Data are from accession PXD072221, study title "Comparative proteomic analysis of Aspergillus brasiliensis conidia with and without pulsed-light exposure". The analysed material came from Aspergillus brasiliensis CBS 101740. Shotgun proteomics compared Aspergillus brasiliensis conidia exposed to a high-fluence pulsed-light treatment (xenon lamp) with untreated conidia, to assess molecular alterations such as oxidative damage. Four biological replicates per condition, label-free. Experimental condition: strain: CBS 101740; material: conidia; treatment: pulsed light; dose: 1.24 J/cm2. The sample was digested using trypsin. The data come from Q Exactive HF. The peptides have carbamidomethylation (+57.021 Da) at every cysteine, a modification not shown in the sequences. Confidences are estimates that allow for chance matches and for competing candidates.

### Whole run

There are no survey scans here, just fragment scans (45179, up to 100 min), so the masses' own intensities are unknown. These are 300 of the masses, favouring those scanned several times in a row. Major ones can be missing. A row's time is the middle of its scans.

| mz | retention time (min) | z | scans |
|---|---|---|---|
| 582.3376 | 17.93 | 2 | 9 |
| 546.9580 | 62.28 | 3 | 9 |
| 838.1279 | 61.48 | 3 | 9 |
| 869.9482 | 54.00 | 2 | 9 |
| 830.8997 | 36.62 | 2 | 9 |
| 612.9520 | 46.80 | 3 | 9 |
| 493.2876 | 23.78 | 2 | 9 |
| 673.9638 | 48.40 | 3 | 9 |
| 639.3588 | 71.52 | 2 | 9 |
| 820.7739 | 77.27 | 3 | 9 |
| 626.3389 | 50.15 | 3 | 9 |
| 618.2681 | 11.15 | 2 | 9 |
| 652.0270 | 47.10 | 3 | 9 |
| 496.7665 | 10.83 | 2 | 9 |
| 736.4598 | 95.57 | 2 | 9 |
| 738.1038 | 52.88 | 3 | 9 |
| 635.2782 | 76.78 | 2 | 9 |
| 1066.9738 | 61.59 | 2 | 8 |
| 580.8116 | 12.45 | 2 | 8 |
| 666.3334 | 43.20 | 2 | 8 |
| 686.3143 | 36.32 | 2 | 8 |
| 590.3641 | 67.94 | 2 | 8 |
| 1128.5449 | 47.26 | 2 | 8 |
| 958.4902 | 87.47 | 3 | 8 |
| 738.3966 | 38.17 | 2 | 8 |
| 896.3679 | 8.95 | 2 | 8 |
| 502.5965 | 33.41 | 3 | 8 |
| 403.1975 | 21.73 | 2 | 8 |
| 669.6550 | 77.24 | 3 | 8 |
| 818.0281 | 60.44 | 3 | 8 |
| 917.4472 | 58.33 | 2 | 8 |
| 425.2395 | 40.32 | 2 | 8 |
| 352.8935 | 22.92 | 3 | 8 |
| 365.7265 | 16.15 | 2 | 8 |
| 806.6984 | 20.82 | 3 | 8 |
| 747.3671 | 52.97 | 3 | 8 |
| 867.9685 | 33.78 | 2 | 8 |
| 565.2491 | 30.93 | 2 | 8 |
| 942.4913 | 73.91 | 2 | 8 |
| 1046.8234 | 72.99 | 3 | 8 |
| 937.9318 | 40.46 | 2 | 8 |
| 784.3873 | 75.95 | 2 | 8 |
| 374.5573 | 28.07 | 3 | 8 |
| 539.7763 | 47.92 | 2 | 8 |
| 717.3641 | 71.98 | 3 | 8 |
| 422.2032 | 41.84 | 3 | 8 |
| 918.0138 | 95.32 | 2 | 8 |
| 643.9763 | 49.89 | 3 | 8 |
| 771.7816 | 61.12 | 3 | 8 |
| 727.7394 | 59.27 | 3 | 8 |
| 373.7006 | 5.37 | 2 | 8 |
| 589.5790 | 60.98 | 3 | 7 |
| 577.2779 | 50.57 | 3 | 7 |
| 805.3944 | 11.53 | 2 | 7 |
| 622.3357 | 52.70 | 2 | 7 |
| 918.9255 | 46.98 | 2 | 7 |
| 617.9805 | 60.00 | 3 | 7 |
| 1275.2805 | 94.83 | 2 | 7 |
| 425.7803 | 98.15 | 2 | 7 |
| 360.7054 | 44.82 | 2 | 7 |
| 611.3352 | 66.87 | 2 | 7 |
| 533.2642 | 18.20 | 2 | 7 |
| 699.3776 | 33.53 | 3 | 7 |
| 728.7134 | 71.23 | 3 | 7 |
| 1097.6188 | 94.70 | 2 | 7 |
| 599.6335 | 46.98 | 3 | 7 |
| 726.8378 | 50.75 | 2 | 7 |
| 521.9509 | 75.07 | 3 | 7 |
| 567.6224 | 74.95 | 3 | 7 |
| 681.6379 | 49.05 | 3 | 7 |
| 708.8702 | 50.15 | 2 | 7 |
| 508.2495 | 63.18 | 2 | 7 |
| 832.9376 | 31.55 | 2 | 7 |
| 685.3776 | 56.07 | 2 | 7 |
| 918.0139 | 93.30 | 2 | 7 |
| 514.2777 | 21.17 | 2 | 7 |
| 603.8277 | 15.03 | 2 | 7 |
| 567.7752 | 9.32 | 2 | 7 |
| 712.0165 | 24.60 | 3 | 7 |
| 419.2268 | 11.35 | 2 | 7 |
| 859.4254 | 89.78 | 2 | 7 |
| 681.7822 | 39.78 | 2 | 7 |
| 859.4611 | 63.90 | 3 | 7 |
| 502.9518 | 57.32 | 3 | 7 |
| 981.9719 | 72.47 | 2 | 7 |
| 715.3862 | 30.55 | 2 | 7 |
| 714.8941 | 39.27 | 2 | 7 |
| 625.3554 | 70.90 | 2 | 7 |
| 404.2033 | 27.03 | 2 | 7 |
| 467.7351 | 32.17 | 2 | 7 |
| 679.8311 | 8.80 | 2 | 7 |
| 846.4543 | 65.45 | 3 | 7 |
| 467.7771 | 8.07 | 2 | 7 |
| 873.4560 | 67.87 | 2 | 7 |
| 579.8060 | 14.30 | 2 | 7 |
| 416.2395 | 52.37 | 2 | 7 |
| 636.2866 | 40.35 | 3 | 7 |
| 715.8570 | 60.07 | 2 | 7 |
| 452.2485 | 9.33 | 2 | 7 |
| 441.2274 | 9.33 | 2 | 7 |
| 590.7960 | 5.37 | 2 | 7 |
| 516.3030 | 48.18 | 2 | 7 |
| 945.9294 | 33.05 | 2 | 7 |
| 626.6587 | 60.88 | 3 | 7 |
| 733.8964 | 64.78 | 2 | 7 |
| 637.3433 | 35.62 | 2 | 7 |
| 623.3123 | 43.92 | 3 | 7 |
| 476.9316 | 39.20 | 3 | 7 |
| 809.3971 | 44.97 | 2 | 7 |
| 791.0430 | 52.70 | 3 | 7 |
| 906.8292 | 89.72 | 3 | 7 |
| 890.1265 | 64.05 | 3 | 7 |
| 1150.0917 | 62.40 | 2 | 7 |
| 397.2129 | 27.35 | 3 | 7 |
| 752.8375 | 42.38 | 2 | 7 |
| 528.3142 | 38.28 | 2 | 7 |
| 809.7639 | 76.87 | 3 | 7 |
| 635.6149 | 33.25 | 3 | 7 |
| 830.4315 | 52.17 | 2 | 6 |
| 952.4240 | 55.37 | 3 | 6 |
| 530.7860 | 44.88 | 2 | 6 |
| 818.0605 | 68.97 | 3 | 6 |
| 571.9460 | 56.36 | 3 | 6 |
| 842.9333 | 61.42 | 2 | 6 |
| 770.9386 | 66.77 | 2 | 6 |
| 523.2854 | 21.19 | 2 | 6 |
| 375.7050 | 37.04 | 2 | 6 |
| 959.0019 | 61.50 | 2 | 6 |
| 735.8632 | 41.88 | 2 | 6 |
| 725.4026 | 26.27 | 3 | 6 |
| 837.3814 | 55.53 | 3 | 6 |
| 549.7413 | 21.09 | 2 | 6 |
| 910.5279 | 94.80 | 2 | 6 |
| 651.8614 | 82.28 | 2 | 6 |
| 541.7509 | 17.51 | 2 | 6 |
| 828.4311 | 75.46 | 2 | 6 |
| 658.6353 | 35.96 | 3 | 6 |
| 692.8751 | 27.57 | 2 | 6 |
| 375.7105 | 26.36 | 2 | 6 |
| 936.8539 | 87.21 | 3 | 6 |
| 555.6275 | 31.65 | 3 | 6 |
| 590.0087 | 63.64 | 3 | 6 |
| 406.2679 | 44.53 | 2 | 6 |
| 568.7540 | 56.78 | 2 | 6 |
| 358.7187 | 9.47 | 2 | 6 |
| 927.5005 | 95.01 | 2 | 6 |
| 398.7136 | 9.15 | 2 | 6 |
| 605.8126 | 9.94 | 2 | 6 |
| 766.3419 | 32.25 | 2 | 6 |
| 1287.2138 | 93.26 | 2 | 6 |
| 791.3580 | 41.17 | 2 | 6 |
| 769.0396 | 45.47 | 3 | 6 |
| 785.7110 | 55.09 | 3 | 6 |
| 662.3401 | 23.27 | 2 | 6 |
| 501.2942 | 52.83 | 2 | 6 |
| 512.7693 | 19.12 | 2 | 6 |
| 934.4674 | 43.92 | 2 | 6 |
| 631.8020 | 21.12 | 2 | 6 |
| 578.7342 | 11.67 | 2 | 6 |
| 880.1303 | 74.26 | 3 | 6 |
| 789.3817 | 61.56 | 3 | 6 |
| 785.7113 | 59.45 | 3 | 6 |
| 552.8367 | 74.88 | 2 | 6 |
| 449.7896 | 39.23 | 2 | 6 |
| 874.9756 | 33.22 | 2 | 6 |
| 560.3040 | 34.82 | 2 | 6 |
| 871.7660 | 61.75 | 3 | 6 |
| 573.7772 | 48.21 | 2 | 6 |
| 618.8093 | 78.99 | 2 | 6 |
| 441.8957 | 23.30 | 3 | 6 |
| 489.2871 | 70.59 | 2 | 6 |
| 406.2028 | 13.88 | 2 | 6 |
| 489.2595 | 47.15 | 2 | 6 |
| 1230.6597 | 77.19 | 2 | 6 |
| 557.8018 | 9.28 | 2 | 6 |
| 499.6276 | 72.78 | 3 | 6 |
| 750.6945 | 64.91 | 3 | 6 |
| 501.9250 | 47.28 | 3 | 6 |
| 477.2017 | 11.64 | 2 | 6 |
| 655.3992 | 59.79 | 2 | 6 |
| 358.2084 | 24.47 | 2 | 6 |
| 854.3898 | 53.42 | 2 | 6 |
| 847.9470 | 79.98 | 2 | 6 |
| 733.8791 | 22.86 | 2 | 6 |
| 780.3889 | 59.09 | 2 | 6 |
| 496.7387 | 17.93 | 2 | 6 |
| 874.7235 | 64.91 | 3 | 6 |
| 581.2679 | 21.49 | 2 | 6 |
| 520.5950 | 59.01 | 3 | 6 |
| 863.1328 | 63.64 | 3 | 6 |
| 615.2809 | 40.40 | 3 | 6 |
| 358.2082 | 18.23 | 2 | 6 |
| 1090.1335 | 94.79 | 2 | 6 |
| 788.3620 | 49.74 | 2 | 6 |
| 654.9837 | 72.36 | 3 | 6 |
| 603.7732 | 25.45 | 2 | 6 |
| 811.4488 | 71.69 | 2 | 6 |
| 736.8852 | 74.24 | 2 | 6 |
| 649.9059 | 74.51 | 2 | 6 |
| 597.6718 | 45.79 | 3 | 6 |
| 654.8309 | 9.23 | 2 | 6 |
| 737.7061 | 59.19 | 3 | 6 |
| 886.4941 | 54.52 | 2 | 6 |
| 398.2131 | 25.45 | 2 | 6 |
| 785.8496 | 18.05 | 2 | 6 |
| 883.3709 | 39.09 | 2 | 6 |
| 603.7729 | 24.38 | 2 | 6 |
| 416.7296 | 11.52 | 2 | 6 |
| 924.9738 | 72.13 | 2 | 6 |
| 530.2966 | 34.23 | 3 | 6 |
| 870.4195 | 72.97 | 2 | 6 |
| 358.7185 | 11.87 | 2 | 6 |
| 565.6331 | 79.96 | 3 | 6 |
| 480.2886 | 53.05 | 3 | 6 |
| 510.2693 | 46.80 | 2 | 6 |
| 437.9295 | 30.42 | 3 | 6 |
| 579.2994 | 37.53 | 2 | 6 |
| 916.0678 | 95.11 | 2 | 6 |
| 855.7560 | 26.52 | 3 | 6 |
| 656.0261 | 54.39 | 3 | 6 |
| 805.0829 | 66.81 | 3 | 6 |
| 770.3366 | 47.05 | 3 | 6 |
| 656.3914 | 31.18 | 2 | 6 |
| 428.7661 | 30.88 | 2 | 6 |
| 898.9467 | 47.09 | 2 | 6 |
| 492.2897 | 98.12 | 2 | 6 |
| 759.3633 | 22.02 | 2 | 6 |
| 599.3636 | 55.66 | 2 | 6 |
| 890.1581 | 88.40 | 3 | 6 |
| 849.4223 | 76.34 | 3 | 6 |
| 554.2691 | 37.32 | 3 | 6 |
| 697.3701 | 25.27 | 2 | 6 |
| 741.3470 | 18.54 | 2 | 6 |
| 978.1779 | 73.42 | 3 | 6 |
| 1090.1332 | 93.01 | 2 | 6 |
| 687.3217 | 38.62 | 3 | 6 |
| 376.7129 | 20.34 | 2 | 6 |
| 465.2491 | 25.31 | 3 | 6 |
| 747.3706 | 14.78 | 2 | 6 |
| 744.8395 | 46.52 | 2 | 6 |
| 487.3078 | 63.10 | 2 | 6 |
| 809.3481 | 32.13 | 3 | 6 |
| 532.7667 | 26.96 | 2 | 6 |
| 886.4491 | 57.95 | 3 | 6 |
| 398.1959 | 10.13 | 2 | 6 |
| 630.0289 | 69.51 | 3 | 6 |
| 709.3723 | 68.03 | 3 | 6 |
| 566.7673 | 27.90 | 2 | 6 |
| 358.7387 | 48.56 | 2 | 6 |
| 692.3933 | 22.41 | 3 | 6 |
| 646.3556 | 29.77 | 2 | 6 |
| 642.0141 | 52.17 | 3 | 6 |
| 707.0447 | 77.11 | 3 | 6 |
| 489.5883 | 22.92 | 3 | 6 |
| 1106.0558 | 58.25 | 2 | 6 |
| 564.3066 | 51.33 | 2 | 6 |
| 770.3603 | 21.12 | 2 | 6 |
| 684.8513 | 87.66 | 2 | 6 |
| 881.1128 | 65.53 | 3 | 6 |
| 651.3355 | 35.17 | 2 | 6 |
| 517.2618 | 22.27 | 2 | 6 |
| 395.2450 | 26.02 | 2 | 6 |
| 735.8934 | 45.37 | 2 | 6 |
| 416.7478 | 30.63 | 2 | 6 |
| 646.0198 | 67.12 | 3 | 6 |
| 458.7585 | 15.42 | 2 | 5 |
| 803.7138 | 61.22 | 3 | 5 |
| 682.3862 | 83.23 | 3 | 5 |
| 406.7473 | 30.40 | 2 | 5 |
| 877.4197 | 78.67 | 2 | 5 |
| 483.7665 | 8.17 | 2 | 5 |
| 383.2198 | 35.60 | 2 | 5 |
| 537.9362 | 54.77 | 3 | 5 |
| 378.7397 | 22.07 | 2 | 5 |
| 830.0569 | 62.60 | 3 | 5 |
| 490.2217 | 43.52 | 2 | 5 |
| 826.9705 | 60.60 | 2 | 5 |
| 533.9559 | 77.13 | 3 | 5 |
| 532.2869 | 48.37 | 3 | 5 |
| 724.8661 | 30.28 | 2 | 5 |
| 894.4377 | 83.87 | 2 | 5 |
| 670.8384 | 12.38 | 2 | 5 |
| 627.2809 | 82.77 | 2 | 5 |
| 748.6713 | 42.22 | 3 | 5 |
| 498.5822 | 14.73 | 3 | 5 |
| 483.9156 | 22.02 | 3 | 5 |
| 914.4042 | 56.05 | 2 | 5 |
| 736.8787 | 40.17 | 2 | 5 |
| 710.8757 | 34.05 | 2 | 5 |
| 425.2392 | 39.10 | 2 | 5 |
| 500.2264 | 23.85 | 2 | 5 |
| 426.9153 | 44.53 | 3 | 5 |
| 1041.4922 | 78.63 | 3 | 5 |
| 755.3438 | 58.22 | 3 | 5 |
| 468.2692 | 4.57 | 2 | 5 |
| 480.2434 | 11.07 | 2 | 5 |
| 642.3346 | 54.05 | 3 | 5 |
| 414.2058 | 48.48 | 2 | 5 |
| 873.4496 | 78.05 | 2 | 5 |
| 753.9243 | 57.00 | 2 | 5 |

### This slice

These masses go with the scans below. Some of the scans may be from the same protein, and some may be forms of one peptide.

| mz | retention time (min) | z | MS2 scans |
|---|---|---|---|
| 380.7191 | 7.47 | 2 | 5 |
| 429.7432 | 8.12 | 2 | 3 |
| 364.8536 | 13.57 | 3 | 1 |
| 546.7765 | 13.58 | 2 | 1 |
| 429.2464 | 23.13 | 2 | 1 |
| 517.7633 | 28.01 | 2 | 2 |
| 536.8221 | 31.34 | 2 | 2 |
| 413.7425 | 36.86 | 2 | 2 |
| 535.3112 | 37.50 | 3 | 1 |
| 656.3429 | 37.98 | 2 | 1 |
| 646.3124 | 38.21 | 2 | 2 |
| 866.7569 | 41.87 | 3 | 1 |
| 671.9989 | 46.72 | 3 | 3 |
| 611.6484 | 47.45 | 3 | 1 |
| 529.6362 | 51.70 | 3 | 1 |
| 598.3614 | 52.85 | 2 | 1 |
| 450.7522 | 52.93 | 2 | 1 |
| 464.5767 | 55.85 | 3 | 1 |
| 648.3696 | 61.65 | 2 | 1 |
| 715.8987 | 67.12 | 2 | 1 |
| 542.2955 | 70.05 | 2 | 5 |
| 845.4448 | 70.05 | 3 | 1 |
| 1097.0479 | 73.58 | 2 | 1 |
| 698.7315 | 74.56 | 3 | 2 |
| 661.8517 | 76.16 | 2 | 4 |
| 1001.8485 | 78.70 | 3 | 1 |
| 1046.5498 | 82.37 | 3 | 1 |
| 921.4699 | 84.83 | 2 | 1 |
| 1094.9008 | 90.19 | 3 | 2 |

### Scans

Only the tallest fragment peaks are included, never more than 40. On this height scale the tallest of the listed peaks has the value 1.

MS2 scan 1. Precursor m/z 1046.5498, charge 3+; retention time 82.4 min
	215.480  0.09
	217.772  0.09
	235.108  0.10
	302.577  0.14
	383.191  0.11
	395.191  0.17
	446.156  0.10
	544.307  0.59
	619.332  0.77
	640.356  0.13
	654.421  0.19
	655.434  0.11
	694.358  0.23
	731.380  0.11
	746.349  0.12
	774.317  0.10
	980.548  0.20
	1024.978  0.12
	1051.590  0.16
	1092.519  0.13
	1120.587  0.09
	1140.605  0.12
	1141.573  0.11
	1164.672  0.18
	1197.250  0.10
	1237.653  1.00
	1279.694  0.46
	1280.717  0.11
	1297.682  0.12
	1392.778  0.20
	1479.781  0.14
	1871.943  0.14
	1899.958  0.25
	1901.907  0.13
Peak identities:
544.307 y5
1140.605 y10
1237.653 y11
619.332 y11++
980.548 b9
1051.590 b10
1164.672 b11
1279.694 b12
640.356 b12++
1392.778 b13
1899.958 b18
235.108 int SF
395.191 int PPAE
694.358 int PPAEWL
Hits:
1. RLPASVQLDALDISFDSAPPAEWLPSNVK as its M+1 isotope: 0.90
From: Methyltransferase domain-containing protein (ASPBRDRAFT_38075, A0A1L9UVY7)

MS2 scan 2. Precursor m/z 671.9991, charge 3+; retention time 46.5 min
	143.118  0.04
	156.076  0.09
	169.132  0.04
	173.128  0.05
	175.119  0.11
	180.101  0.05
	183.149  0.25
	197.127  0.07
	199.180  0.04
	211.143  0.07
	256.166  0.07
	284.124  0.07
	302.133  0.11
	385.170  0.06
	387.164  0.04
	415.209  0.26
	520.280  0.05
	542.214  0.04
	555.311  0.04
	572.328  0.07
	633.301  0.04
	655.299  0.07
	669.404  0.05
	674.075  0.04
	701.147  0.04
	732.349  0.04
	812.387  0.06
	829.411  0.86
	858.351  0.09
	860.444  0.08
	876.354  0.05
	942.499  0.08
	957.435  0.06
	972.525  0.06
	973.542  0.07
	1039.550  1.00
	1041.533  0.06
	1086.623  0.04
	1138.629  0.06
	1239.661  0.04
Peak identities:
175.119 y1
572.328 y4
732.349 y5
829.411 y6
415.209 y6++
942.499 y7
1039.550 y8
520.280 y8++
1138.629 y9
1239.661 y10
387.164 b5
876.354 b10
555.311 y4-NH3
812.387 y6-NH3
858.351 b10-H2O
957.435 b11-H2O
169.132 int VP-CO
183.149 int PI-CO
197.127 int VP
211.143 int PI
284.124 int TAE-H2O
302.133 int TAE
542.214 int PCHF
655.299 int PCHFI
Hits:
1. AGGNSSTAETVPIPCHFIR: 0.99
From: Translation initiation factor 5A-like N-terminal domain-containing protein (ASPBRDRAFT_29489, A0A1L9ULJ6)

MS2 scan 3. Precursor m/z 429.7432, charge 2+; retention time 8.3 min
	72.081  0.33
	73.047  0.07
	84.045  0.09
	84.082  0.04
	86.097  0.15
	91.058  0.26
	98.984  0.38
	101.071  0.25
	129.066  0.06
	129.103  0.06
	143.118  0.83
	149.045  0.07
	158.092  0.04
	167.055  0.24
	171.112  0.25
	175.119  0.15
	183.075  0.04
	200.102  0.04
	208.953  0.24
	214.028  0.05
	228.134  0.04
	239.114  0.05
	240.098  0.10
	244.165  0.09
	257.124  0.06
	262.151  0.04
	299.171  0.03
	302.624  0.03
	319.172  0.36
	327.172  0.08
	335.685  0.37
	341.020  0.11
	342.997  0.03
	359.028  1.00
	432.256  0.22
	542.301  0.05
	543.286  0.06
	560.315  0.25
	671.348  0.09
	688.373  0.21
Peak identities:
175.119 y1
262.151 y2
319.172 y3
432.256 y4
560.315 y5
688.373 y6
171.112 b2
299.171 b3
158.092 y1-NH3
542.301 y5-H2O
543.286 y5-NH3
671.348 y6-NH3
335.685 y6-H2O++
143.118 a2
228.134 int VQ
257.124 int QQ
72.081 Imm-V
84.045 Imm-Q-NH3
86.097 Imm-L/I
101.071 Imm-Q
Hits:
1. AVQQLGSR: 0.99
From: Ferritin-like domain-containing protein (ASPBRDRAFT_42178, A0A1L9ULG4)

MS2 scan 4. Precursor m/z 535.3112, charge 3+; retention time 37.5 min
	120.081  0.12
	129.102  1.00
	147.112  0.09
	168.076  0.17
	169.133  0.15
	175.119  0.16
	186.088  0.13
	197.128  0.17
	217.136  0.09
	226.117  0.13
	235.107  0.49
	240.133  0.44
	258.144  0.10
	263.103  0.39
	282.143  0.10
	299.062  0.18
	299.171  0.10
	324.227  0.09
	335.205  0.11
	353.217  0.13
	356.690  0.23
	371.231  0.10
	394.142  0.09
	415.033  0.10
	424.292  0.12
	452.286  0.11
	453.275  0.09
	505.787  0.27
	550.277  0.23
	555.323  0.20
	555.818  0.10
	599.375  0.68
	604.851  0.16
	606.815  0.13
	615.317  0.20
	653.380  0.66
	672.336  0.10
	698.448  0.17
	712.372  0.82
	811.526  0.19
Peak identities:
175.119 y1
505.787 y8++
555.323 y9++
604.851 y10++
653.380 y11++
186.088 b2
299.171 b3
168.076 b2-H2O
282.143 b3-NH3
120.081 Imm-F
Hits:
1. QGLPVVPQGHLFRR: 0.90
From: Translation initiation factor 5A-like N-terminal domain-containing protein (ASPBRDRAFT_29489, A0A1L9ULJ6)

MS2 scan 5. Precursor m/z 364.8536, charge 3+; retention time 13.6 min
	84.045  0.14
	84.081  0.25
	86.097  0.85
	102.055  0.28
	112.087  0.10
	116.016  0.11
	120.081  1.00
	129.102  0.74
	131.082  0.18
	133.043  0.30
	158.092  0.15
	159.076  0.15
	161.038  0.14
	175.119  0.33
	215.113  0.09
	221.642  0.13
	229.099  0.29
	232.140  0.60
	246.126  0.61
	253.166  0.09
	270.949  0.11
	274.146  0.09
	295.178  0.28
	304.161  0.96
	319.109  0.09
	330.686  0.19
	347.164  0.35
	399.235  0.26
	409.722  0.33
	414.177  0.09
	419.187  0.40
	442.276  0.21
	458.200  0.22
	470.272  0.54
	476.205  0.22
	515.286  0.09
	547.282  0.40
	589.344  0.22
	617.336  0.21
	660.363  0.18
Peak identities:
175.119 y1
232.140 y2
347.164 y3
476.205 y4
399.235 b3
470.272 b4
617.336 b5
158.092 y1-NH3
215.113 y2-NH3
458.200 y4-H2O
253.166 b2-NH3
442.276 a4
589.344 a5
84.045 Imm-E-H2O
86.097 Imm-L/I
102.055 Imm-E
112.087 Imm-R-NH3
120.081 Imm-F
Hits:
1. IREAFEDGR: 0.99
From: Translation initiation factor 5A-like N-terminal domain-containing protein (ASPBRDRAFT_29489, A0A1L9ULJ6)

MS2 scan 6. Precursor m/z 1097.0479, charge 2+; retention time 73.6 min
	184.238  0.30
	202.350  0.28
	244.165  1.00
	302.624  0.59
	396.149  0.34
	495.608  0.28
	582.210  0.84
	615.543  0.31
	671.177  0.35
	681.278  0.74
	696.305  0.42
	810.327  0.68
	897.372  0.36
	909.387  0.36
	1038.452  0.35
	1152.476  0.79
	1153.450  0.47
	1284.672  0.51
Peak identities:
244.165 y2
1284.672 y12
396.149 b3
582.210 b5
681.278 b6
810.327 b7
909.387 b8
1038.452 b9
1152.476 b10
696.305 b13++
Hits:
1. (+42.01)-SEHGEVEVENPAAAFQVLPK: 0.90
From: Small ribosomal subunit protein uS7 domain-containing protein (ASPBRDRAFT_72734, A0A1L9URN2)

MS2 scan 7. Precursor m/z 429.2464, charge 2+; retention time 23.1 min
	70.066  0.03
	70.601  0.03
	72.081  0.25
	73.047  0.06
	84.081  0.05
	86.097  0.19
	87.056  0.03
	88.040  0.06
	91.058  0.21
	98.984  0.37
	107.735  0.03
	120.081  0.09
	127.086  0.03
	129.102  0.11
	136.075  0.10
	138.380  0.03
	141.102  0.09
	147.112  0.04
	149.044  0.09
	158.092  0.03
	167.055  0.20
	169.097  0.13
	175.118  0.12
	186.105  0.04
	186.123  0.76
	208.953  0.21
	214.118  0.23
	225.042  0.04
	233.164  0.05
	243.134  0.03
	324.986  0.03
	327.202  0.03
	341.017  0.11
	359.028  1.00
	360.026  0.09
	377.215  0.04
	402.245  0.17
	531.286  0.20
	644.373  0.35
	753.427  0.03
Peak identities:
175.118 y1
402.245 y4
531.286 y5
644.373 y6
214.118 b2
327.202 b3
158.092 y1-NH3
87.056 a1
186.123 a2
243.134 int LE
72.081 Imm-V
86.097 Imm-L/I
Hits:
1. NVLEAGVR: 0.95
From: 3-isopropylmalate dehydrogenase (ASPBRDRAFT_39306, A0A1L9URB3)

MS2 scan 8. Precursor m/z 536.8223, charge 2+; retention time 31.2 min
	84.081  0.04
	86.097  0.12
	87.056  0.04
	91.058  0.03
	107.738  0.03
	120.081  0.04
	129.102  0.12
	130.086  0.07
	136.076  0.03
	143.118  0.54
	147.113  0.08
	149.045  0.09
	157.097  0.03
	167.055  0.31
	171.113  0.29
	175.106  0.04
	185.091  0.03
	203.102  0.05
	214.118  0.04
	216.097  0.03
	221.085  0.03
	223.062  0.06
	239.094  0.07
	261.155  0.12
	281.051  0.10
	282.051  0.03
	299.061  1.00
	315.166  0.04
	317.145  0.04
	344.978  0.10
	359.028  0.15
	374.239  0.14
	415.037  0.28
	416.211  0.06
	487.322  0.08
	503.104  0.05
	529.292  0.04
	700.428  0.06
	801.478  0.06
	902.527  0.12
Peak identities:
147.113 y1
261.155 y2
374.239 y3
487.322 y4
700.428 y6
801.478 y7
902.527 y8
171.113 b2
129.102 y1-H2O
130.086 y1-NH3
143.118 a2
315.166 int TNV
317.145 int TTN
416.211 int VTTN
84.081 Imm-K-NH3
86.097 Imm-L/I
87.056 Imm-N
Hits:
1. AVTTNVILNK: 0.99
From: Amine oxidase domain-containing protein (ASPBRDRAFT_38309, A0A1L9UWC2)

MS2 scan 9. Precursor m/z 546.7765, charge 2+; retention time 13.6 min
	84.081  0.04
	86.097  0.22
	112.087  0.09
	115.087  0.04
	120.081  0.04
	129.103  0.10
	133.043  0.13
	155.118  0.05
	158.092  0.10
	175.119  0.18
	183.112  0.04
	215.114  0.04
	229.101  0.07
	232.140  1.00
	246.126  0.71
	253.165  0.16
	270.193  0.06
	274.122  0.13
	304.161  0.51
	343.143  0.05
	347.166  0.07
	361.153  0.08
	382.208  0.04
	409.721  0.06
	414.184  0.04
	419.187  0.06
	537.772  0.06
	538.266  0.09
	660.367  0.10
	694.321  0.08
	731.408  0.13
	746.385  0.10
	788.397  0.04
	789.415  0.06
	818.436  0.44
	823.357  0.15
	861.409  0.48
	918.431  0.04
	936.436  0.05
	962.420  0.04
Same neutral mass as scan 5, at another charge and at about the same time. Shared peaks include scan 5's y1, y2 and y3.
Peak identities:
175.119 y1
232.140 y2
347.166 y3
694.321 y6
823.357 y7
270.193 b2
746.385 b6
861.409 b7
918.431 b8
158.092 y1-NH3
215.114 y2-NH3
253.165 b2-NH3
382.208 b3-NH3
537.772 parent-H2O++
538.266 parent-NH3++
86.097 Imm-L/I
112.087 Imm-R-NH3
120.081 Imm-F
Hits:
1. IREAFEDGR: 0.99
From: Translation initiation factor 5A-like N-terminal domain-containing protein (ASPBRDRAFT_29489, A0A1L9ULJ6)
Apparently also in the isolation window: CLSALKDER [z=2] - b2 274.122, y2 304.161, b3 361.153, y3 419.187, y5 660.367, y6 731.408, b7 788.397, y7 818.436

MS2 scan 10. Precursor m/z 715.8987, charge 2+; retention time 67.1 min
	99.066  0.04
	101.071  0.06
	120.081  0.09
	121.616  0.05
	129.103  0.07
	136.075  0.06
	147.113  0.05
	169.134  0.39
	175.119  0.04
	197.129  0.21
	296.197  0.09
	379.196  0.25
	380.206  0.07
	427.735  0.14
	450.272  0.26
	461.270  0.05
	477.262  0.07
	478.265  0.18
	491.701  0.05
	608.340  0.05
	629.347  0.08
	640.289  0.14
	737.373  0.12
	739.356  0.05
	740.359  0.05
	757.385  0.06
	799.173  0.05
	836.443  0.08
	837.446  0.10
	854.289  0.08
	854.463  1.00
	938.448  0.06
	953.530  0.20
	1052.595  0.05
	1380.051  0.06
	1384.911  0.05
Peak identities:
175.119 y1
629.347 y5
854.463 y7
427.735 y7++
953.530 y8
477.262 y8++
1052.595 y9
379.196 b4
478.265 b5
837.446 y7-NH3
450.272 a5
169.134 int PV-CO
197.129 int PV
296.197 int PVV
101.071 Imm-Q
120.081 Imm-F
Hits:
1. (-17.03)-QGLPVVPQGHLFR: 0.90
From: Translation initiation factor 5A-like N-terminal domain-containing protein (ASPBRDRAFT_29489, A0A1L9ULJ6)

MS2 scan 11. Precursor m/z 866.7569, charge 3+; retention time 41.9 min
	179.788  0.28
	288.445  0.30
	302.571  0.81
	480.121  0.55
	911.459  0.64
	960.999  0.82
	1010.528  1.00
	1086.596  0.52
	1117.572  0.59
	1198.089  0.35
Peak identities:
1086.596 y10
911.459 y17++
960.999 y18++
1010.528 y19++
1117.572 y21++
480.121 b4
Hits:
1. M(+15.99)GCDVVVFSGSDNKKEEALQLGAK: 0.90
From: Enoyl reductase (ER) domain-containing protein (ASPBRDRAFT_130124, A0A1L9UDW2)

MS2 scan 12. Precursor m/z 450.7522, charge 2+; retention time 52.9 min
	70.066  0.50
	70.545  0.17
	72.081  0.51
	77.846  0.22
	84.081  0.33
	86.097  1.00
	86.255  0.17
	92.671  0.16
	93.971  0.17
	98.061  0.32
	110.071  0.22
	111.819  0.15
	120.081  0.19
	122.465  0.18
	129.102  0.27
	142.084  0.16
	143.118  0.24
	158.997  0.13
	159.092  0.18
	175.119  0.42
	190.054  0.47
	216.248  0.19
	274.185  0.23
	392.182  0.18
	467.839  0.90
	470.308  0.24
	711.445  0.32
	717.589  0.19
Peak identities:
175.119 y1
274.185 y2
470.308 y4
711.445 y6
190.054 b1
70.066 Imm-P
72.081 Imm-V
86.097 Imm-L/I
Hits:
1. (+42.01)-M(+15.99)LQVPVR: 0.98
From: Mannose-1-phosphate guanyltransferase (ASPBRDRAFT_244258, A0A1L9V148)

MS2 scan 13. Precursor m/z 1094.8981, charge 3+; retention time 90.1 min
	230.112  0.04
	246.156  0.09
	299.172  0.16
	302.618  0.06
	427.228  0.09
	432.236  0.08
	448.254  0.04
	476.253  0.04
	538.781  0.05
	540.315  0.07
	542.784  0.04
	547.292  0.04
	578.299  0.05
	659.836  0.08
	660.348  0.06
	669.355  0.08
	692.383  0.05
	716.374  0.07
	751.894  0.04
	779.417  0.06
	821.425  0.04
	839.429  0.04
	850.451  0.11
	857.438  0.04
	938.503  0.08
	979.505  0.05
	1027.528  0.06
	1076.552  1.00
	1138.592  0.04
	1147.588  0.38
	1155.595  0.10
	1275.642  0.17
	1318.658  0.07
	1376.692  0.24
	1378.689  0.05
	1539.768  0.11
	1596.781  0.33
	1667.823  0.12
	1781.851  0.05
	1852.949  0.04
Peak identities:
246.156 y2
432.236 y3
692.383 y5
779.417 y6
850.451 y7
979.505 y8
1076.552 y9
538.781 y9++
1147.588 y10
1275.642 y11
1376.692 y12
1539.768 y13
1596.781 y14
1667.823 y15
299.172 b3
427.228 b4
540.315 b5
669.355 b6
857.438 b8
1027.528 b10
1155.595 b12
1318.658 b13
839.429 b8-H2O
938.503 b9-H2O
1138.592 b12-NH3
230.112 int TQ
Hits:
1. NALQLESTVAGAYIALAGYTQAPEASFLWAR: 0.99
From: Ferritin-like domain-containing protein (ASPBRDRAFT_42178, A0A1L9ULG4)

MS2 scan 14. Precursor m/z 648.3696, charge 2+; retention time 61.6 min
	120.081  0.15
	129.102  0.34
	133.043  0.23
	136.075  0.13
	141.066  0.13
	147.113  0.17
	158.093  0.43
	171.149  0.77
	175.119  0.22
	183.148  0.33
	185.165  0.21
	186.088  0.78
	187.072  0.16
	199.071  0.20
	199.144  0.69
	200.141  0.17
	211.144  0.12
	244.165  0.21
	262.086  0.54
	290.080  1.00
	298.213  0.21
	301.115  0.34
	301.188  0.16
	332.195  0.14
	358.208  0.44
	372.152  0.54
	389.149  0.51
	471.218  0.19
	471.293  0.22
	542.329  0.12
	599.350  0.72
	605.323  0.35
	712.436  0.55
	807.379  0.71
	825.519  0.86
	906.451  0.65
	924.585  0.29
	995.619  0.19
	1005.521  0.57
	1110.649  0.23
Peak identities:
147.113 y1
244.165 y2
301.188 y3
358.208 y4
471.293 y5
542.329 y6
599.350 y7
712.436 y8
825.519 y9
924.585 y10
995.619 y11
1110.649 y12
186.088 b2
301.115 b3
372.152 b4
471.218 b5
129.102 y1-H2O
158.093 a2
187.072 int AD
Hits:
1. NADAVLLGAIGGPK: 0.99
From: 3-isopropylmalate dehydrogenase (ASPBRDRAFT_39306, A0A1L9URB3)

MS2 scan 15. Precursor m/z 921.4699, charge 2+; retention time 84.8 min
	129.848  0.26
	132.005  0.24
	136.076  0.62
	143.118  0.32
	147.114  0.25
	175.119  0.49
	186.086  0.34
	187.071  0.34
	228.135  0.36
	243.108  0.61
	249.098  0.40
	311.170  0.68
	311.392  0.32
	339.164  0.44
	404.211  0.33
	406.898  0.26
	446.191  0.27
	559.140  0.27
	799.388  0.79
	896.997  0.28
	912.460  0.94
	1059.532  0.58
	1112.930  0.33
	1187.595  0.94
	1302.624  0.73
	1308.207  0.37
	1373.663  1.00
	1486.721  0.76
Peak identities:
175.119 y1
799.388 y6
912.460 y7
1059.532 y8
1187.595 y9
1302.624 y10
1373.663 y11
1486.721 y12
186.086 b2
243.108 b3
339.164 b4-NH3
187.071 int AD
228.135 int GGI
136.076 Imm-Y
Hits:
1. QGGILADQFIGFWYAR: 0.99
From: Xaa-Pro dipeptidyl-peptidase C-terminal domain-containing protein (ASPBRDRAFT_39116, A0A1L9UYB3)

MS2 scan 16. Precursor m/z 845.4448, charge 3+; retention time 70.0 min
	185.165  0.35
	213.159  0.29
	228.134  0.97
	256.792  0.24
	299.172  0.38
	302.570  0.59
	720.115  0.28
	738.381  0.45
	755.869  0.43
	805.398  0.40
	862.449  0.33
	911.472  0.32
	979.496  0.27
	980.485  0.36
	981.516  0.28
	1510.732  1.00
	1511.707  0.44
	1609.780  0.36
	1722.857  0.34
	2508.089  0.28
Peak identities: nothing assigned
Hits: unassigned

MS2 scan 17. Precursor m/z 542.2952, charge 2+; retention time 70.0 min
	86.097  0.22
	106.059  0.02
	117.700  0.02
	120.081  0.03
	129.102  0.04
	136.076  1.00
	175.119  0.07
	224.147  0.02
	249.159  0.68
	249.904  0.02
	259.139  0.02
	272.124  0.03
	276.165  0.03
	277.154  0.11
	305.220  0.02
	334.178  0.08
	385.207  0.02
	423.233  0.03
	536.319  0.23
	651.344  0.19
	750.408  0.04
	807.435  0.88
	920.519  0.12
Peak identities:
175.119 y1
276.165 y2
423.233 y3
536.319 y4
651.344 y5
750.408 y6
807.435 y7
920.519 y8
277.154 b2
334.178 b3
249.159 a2
272.124 int GVD
385.207 int LGVD
86.097 Imm-L/I
120.081 Imm-F
136.076 Imm-Y
Hits:
1. YLGVDLFTR: 0.99
From: Translation initiation factor 5A-like N-terminal domain-containing protein (ASPBRDRAFT_29489, A0A1L9ULJ6)

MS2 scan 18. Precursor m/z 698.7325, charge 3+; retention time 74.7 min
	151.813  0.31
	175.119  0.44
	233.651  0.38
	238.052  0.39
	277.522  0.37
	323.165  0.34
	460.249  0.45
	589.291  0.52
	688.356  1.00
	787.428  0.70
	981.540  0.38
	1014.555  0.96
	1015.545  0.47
Peak identities:
175.119 y1
460.249 y4
589.291 y5
688.356 y6
787.428 y7
1014.555 y10
Hits:
1. VVTKVDPELVGGLVVEIGDR: 0.90
From: ATP synthase subunit 5, mitochondrial (ASPBRDRAFT_62519, A0A1L9UXC3)

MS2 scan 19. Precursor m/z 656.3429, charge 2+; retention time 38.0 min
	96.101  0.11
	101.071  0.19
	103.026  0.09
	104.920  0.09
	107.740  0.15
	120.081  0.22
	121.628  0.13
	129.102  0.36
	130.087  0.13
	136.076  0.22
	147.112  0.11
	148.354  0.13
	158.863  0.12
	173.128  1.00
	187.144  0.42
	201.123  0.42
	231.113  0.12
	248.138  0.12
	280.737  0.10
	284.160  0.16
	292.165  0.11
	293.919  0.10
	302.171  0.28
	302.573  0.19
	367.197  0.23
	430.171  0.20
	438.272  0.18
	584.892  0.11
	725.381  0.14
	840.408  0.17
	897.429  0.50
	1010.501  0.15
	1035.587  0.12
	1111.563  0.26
Peak identities:
147.112 y1
367.197 y3
725.381 y7
840.408 y8
897.429 y9
1111.563 y11
201.123 b2
302.171 b3
129.102 y1-H2O
130.087 y1-NH3
292.165 y2-H2O
284.160 b3-H2O
173.128 a2
136.076 Imm-Y
Hits:
1. TVTLGDGTTVGYK: 0.99
From: Amine oxidase domain-containing protein (ASPBRDRAFT_38309, A0A1L9UWC2)

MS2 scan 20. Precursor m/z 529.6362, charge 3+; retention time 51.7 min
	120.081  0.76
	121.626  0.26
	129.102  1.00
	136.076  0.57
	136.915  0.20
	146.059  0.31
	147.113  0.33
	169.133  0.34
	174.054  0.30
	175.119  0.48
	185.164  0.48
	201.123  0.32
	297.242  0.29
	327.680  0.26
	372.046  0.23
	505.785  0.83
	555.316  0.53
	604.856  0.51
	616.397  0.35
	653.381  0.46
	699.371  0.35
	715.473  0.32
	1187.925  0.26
Compared with scan 4, the neutral mass is about 17.02 Da lighter. Recurring here: that scan's y1, y8++, y10++ and y11++.
Peak identities:
175.119 y1
505.785 y8++
604.856 y10++
653.381 y11++
120.081 Imm-F
Hits:
1. (-17.03)-QGLPVVPQGHLFRR: 0.90
From: Translation initiation factor 5A-like N-terminal domain-containing protein (ASPBRDRAFT_29489, A0A1L9ULJ6)

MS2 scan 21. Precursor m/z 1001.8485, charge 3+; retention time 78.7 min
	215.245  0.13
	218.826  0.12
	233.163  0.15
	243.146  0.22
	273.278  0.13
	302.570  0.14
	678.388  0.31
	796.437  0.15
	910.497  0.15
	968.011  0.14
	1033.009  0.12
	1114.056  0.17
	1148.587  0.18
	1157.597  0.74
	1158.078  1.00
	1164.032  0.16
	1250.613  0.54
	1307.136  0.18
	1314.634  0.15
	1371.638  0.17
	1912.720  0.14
Peak identities:
678.388 y5
796.437 y13++
910.497 y15++
968.011 y16++
1114.056 y18++
1250.613 y20++
243.146 b2-H2O
233.163 a2
Hits:
1. LFNKWSYEDVEIRDISLTDYVQIR as its M+1 isotope: 0.90
From: Small ribosomal subunit protein uS7 domain-containing protein (ASPBRDRAFT_72734, A0A1L9URN2)

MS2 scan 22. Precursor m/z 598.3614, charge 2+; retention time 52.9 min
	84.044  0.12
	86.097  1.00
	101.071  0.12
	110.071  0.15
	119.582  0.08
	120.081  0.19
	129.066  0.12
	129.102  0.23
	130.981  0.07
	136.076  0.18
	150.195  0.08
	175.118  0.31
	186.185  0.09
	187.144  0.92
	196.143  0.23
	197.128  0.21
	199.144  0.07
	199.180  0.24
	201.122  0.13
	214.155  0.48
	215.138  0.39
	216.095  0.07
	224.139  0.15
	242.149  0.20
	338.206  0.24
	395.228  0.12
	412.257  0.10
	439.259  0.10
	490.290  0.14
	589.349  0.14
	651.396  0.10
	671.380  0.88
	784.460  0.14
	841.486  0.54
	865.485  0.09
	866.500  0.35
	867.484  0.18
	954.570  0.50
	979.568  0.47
Peak identities:
175.118 y1
671.380 y7
784.460 y8
841.486 y9
954.570 y10
242.149 b2
412.257 b4
224.139 b2-H2O
338.206 b3-NH3
395.228 b4-NH3
101.071 a1
214.155 a2
589.349 parent-H2O++
129.066 int GA
84.044 Imm-Q-NH3
86.097 Imm-L/I
Hits:
1. QILGIGASPALR: 0.90
From: Enoyl reductase (ER) domain-containing protein (ASPBRDRAFT_114664, A0A1L9V1Z8)

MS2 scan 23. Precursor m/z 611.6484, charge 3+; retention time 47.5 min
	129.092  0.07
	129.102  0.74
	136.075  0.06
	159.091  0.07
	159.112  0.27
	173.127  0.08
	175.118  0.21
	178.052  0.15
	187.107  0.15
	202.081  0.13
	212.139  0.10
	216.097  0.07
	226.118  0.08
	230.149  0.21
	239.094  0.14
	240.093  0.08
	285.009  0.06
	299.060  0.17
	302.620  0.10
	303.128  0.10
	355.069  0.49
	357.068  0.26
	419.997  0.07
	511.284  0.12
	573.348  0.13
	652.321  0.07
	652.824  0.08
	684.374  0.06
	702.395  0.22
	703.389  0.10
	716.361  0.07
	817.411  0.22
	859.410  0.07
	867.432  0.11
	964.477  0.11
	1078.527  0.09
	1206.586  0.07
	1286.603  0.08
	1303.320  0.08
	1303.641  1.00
Peak identities:
175.118 y1
573.348 y4
702.395 y5
817.411 y6
964.477 y7
1078.527 y8
1206.586 y9
1303.641 y10
652.321 y10++
716.361 y11++
867.432 y14++
187.107 b2
684.374 y5-H2O
1286.603 y10-NH3
159.112 a2
202.081 int SN
212.139 int TK-H2O
216.097 int NT
226.118 int PQ
230.149 int TK
303.128 int SNT
159.091 Imm-W
652.824 y10++ isotope
Hits:
1. VSNTKPQNFDEWIVR: 0.99
From: Amine oxidase domain-containing protein (ASPBRDRAFT_38309, A0A1L9UWC2)

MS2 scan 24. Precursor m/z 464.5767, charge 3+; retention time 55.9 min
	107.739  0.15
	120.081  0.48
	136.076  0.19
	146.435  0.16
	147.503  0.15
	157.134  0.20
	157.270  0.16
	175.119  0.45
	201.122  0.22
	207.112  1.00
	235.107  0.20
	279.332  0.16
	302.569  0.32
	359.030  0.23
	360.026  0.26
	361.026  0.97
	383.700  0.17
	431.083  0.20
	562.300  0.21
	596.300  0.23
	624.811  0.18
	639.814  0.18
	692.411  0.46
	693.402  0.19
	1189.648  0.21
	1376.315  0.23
Peak identities: nothing assigned
Hits: unidentified

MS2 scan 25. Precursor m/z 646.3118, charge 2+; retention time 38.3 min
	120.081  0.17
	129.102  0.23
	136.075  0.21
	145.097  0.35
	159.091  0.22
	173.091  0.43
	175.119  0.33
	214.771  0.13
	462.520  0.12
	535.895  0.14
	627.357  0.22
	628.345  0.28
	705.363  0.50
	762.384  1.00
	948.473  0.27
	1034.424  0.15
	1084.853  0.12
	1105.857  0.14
Peak identities:
175.119 y1
705.363 y6
762.384 y7
948.473 y8
173.091 b2
145.097 a2
120.081 Imm-F
159.091 Imm-W
Hits:
1. TAGNWGPNATFR: 0.90
From: Amine oxidase domain-containing protein (ASPBRDRAFT_38309, A0A1L9UWC2)

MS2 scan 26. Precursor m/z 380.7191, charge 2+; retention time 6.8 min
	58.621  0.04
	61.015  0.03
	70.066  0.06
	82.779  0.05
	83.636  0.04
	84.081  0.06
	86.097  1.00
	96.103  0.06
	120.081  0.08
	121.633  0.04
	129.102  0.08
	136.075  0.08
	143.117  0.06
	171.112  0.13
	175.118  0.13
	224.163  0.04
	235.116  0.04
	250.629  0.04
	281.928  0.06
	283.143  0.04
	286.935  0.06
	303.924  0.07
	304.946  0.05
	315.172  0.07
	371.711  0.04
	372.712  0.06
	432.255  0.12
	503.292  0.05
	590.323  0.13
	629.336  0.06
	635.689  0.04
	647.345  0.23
Peak identities:
175.118 y1
432.255 y4
503.292 y5
590.323 y6
647.345 y7
171.112 b2
629.336 y7-H2O
315.172 y7-H2O++
143.117 a2
371.711 parent-H2O++
86.097 Imm-L/I
Hits:
1. IGSAGTVR: 0.99
From: Small ribosomal subunit protein uS7 domain-containing protein (ASPBRDRAFT_72734, A0A1L9URN2)

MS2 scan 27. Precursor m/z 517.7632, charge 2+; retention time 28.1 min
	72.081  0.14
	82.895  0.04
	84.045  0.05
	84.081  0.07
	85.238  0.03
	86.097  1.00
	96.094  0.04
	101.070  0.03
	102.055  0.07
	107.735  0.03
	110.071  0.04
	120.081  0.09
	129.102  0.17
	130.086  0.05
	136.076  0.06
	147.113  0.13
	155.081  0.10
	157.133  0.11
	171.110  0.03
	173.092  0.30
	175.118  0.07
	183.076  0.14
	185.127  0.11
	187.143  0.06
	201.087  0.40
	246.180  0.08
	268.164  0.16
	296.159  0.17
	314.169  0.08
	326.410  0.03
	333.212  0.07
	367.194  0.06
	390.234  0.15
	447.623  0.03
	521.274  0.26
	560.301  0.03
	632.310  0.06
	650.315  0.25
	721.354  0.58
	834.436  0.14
Peak identities:
147.113 y1
246.180 y2
333.212 y3
390.234 y4
521.274 y5
650.315 y6
721.354 y7
834.436 y8
201.087 b2
314.169 b3
129.102 y1-H2O
130.086 y1-NH3
632.310 y6-H2O
183.076 b2-H2O
296.159 b3-H2O
367.194 b4-H2O
102.055 a1
173.092 a2
157.133 int AI-CO
185.127 int AI
72.081 Imm-V
84.045 Imm-E-H2O
84.081 Imm-K-NH3
86.097 Imm-L/I
Hits:
1. EAIAEMGSVK: 0.99
From: Small ribosomal subunit protein uS7 domain-containing protein (ASPBRDRAFT_72734, A0A1L9URN2)

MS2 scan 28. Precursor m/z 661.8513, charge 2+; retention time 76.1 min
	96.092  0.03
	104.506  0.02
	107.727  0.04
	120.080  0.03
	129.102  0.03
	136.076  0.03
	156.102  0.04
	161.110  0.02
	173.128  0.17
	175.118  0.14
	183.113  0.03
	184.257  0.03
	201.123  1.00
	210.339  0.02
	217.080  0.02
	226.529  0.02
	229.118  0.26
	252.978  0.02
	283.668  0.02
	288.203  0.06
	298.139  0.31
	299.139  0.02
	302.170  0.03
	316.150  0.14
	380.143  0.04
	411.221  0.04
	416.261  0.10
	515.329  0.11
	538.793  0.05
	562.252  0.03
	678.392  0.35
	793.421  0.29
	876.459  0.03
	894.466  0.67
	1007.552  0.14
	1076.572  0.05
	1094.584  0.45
Peak identities:
175.118 y1
288.203 y2
416.261 y3
515.329 y4
678.392 y5
793.421 y6
894.466 y7
1007.552 y8
1094.584 y9
229.118 b2
316.150 b3
876.459 y7-H2O
1076.572 y9-H2O
538.793 y9-H2O++
298.139 b3-H2O
411.221 b4-H2O
201.123 a2
217.080 int TD
302.170 int SLT
380.143 int TDY
136.076 Imm-Y
Hits:
1. DISLTDYVQIR: 0.99
From: Small ribosomal subunit protein uS7 domain-containing protein (ASPBRDRAFT_72734, A0A1L9URN2)

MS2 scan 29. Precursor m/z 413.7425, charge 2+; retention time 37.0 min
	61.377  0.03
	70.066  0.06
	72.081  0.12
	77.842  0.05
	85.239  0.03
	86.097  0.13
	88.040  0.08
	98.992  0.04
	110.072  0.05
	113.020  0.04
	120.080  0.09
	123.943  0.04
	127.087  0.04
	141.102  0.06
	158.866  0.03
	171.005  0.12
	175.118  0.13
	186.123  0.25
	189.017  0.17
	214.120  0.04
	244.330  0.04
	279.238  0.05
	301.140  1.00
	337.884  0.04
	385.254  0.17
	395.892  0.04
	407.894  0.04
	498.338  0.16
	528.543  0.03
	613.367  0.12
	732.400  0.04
Peak identities:
175.118 y1
385.254 y3
498.338 y4
613.367 y5
214.120 b2
186.123 a2
70.066 Imm-P
72.081 Imm-V
86.097 Imm-L/I
88.040 Imm-D
Hits:
1. NVDIPLR: 0.98
From: Xaa-Pro dipeptidyl-peptidase C-terminal domain-containing protein (ASPBRDRAFT_39116, A0A1L9UYB3)

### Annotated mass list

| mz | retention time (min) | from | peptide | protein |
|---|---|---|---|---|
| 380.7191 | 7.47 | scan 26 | IGSAGTVR | Small ribosomal subunit protein uS7 domain-containing protein (A0A1L9URN2) |
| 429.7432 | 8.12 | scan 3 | AVQQLGSR | Ferritin-like domain-containing protein (A0A1L9ULG4) |
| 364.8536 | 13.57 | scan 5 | IREAFEDGR | Translation initiation factor 5A-like N-terminal domain-containing protein (A0A1L9ULJ6) |
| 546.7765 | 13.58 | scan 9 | IREAFEDGR | Translation initiation factor 5A-like N-terminal domain-containing protein (A0A1L9ULJ6) |
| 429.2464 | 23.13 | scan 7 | NVLEAGVR | 3-isopropylmalate dehydrogenase (A0A1L9URB3) |
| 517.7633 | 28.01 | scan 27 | EAIAEMGSVK | Small ribosomal subunit protein uS7 domain-containing protein (A0A1L9URN2) |
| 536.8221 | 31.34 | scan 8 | AVTTNVILNK | Amine oxidase domain-containing protein (A0A1L9UWC2) |
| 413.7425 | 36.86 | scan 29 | NVDIPLR | Xaa-Pro dipeptidyl-peptidase C-terminal domain-containing protein (A0A1L9UYB3) |
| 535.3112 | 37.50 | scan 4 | QGLPVVPQGHLFRR | Translation initiation factor 5A-like N-terminal domain-containing protein (A0A1L9ULJ6) |
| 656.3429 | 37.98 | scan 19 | TVTLGDGTTVGYK | Amine oxidase domain-containing protein (A0A1L9UWC2) |
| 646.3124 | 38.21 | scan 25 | TAGNWGPNATFR | Amine oxidase domain-containing protein (A0A1L9UWC2) |
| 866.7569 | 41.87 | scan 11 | M(+15.99)GCDVVVFSGSDNKKEEALQLGAK | Enoyl reductase (ER) domain-containing protein (A0A1L9UDW2) |
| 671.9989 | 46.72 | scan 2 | AGGNSSTAETVPIPCHFIR | Translation initiation factor 5A-like N-terminal domain-containing protein (A0A1L9ULJ6) |
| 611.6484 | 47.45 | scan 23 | VSNTKPQNFDEWIVR | Amine oxidase domain-containing protein (A0A1L9UWC2) |
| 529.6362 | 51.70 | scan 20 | (-17.03)-QGLPVVPQGHLFRR | Translation initiation factor 5A-like N-terminal domain-containing protein (A0A1L9ULJ6) |
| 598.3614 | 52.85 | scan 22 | QILGIGASPALR | Enoyl reductase (ER) domain-containing protein (A0A1L9V1Z8) |
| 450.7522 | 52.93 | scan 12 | (+42.01)-M(+15.99)LQVPVR | Mannose-1-phosphate guanyltransferase (A0A1L9V148) |
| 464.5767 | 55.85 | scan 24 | not assigned | - |
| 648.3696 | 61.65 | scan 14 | NADAVLLGAIGGPK | 3-isopropylmalate dehydrogenase (A0A1L9URB3) |
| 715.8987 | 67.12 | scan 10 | (-17.03)-QGLPVVPQGHLFR | Translation initiation factor 5A-like N-terminal domain-containing protein (A0A1L9ULJ6) |
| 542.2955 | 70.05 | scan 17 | YLGVDLFTR | Translation initiation factor 5A-like N-terminal domain-containing protein (A0A1L9ULJ6) |
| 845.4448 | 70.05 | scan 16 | not assigned | - |
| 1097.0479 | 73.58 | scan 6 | (+42.01)-SEHGEVEVENPAAAFQVLPK | Small ribosomal subunit protein uS7 domain-containing protein (A0A1L9URN2) |
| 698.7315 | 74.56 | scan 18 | VVTKVDPELVGGLVVEIGDR | ATP synthase subunit 5, mitochondrial (A0A1L9UXC3) |
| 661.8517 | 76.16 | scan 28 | DISLTDYVQIR | Small ribosomal subunit protein uS7 domain-containing protein (A0A1L9URN2) |
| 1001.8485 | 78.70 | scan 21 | LFNKWSYEDVEIRDISLTDYVQIR as its M+1 isotope | Small ribosomal subunit protein uS7 domain-containing protein (A0A1L9URN2) |
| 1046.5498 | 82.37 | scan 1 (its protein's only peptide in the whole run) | RLPASVQLDALDISFDSAPPAEWLPSNVK as its M+1 isotope | Methyltransferase domain-containing protein (A0A1L9UVY7) (rests on one peptide) |
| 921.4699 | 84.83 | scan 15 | QGGILADQFIGFWYAR | Xaa-Pro dipeptidyl-peptidase C-terminal domain-containing protein (A0A1L9UYB3) |
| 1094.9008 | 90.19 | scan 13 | NALQLESTVAGAYIALAGYTQAPEASFLWAR | Ferritin-like domain-containing protein (A0A1L9ULG4) |

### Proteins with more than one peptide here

- Scans 2, 4, 5, 9, 10, 17 and 20: 5 peptides of Translation initiation factor 5A-like N-terminal domain-containing protein (ASPBRDRAFT_29489, A0A1L9ULJ6). These scans cover residues 384-402, 430-438 and 489-511 of its 538 residues.
- Scans 3 and 13: 2 peptides of Ferritin-like domain-containing protein (ASPBRDRAFT_42178, A0A1L9ULG4). These scans cover residues 86-93 and 118-148 of its 254 residues.
- Scans 6, 21, 26, 27 and 28: 5 peptides of Small ribosomal subunit protein uS7 domain-containing protein (ASPBRDRAFT_72734, A0A1L9URN2). These scans cover residues 2-55 and 139-146 of its 215 residues.
- Scans 7 and 14: 2 peptides of 3-isopropylmalate dehydrogenase (ASPBRDRAFT_39306, A0A1L9URB3). These scans cover residues 67-80 and 332-339 of its 365 residues.
- Scans 8, 19, 23 and 25: 4 peptides of Amine oxidase domain-containing protein (ASPBRDRAFT_38309, A0A1L9UWC2). These scans cover residues 156-170, 212-233 and 273-285 of its 532 residues.
- Scans 15 and 29: 2 peptides of Xaa-Pro dipeptidyl-peptidase C-terminal domain-containing protein (ASPBRDRAFT_39116, A0A1L9UYB3). These scans cover residues 21-27 and 189-204 of its 582 residues.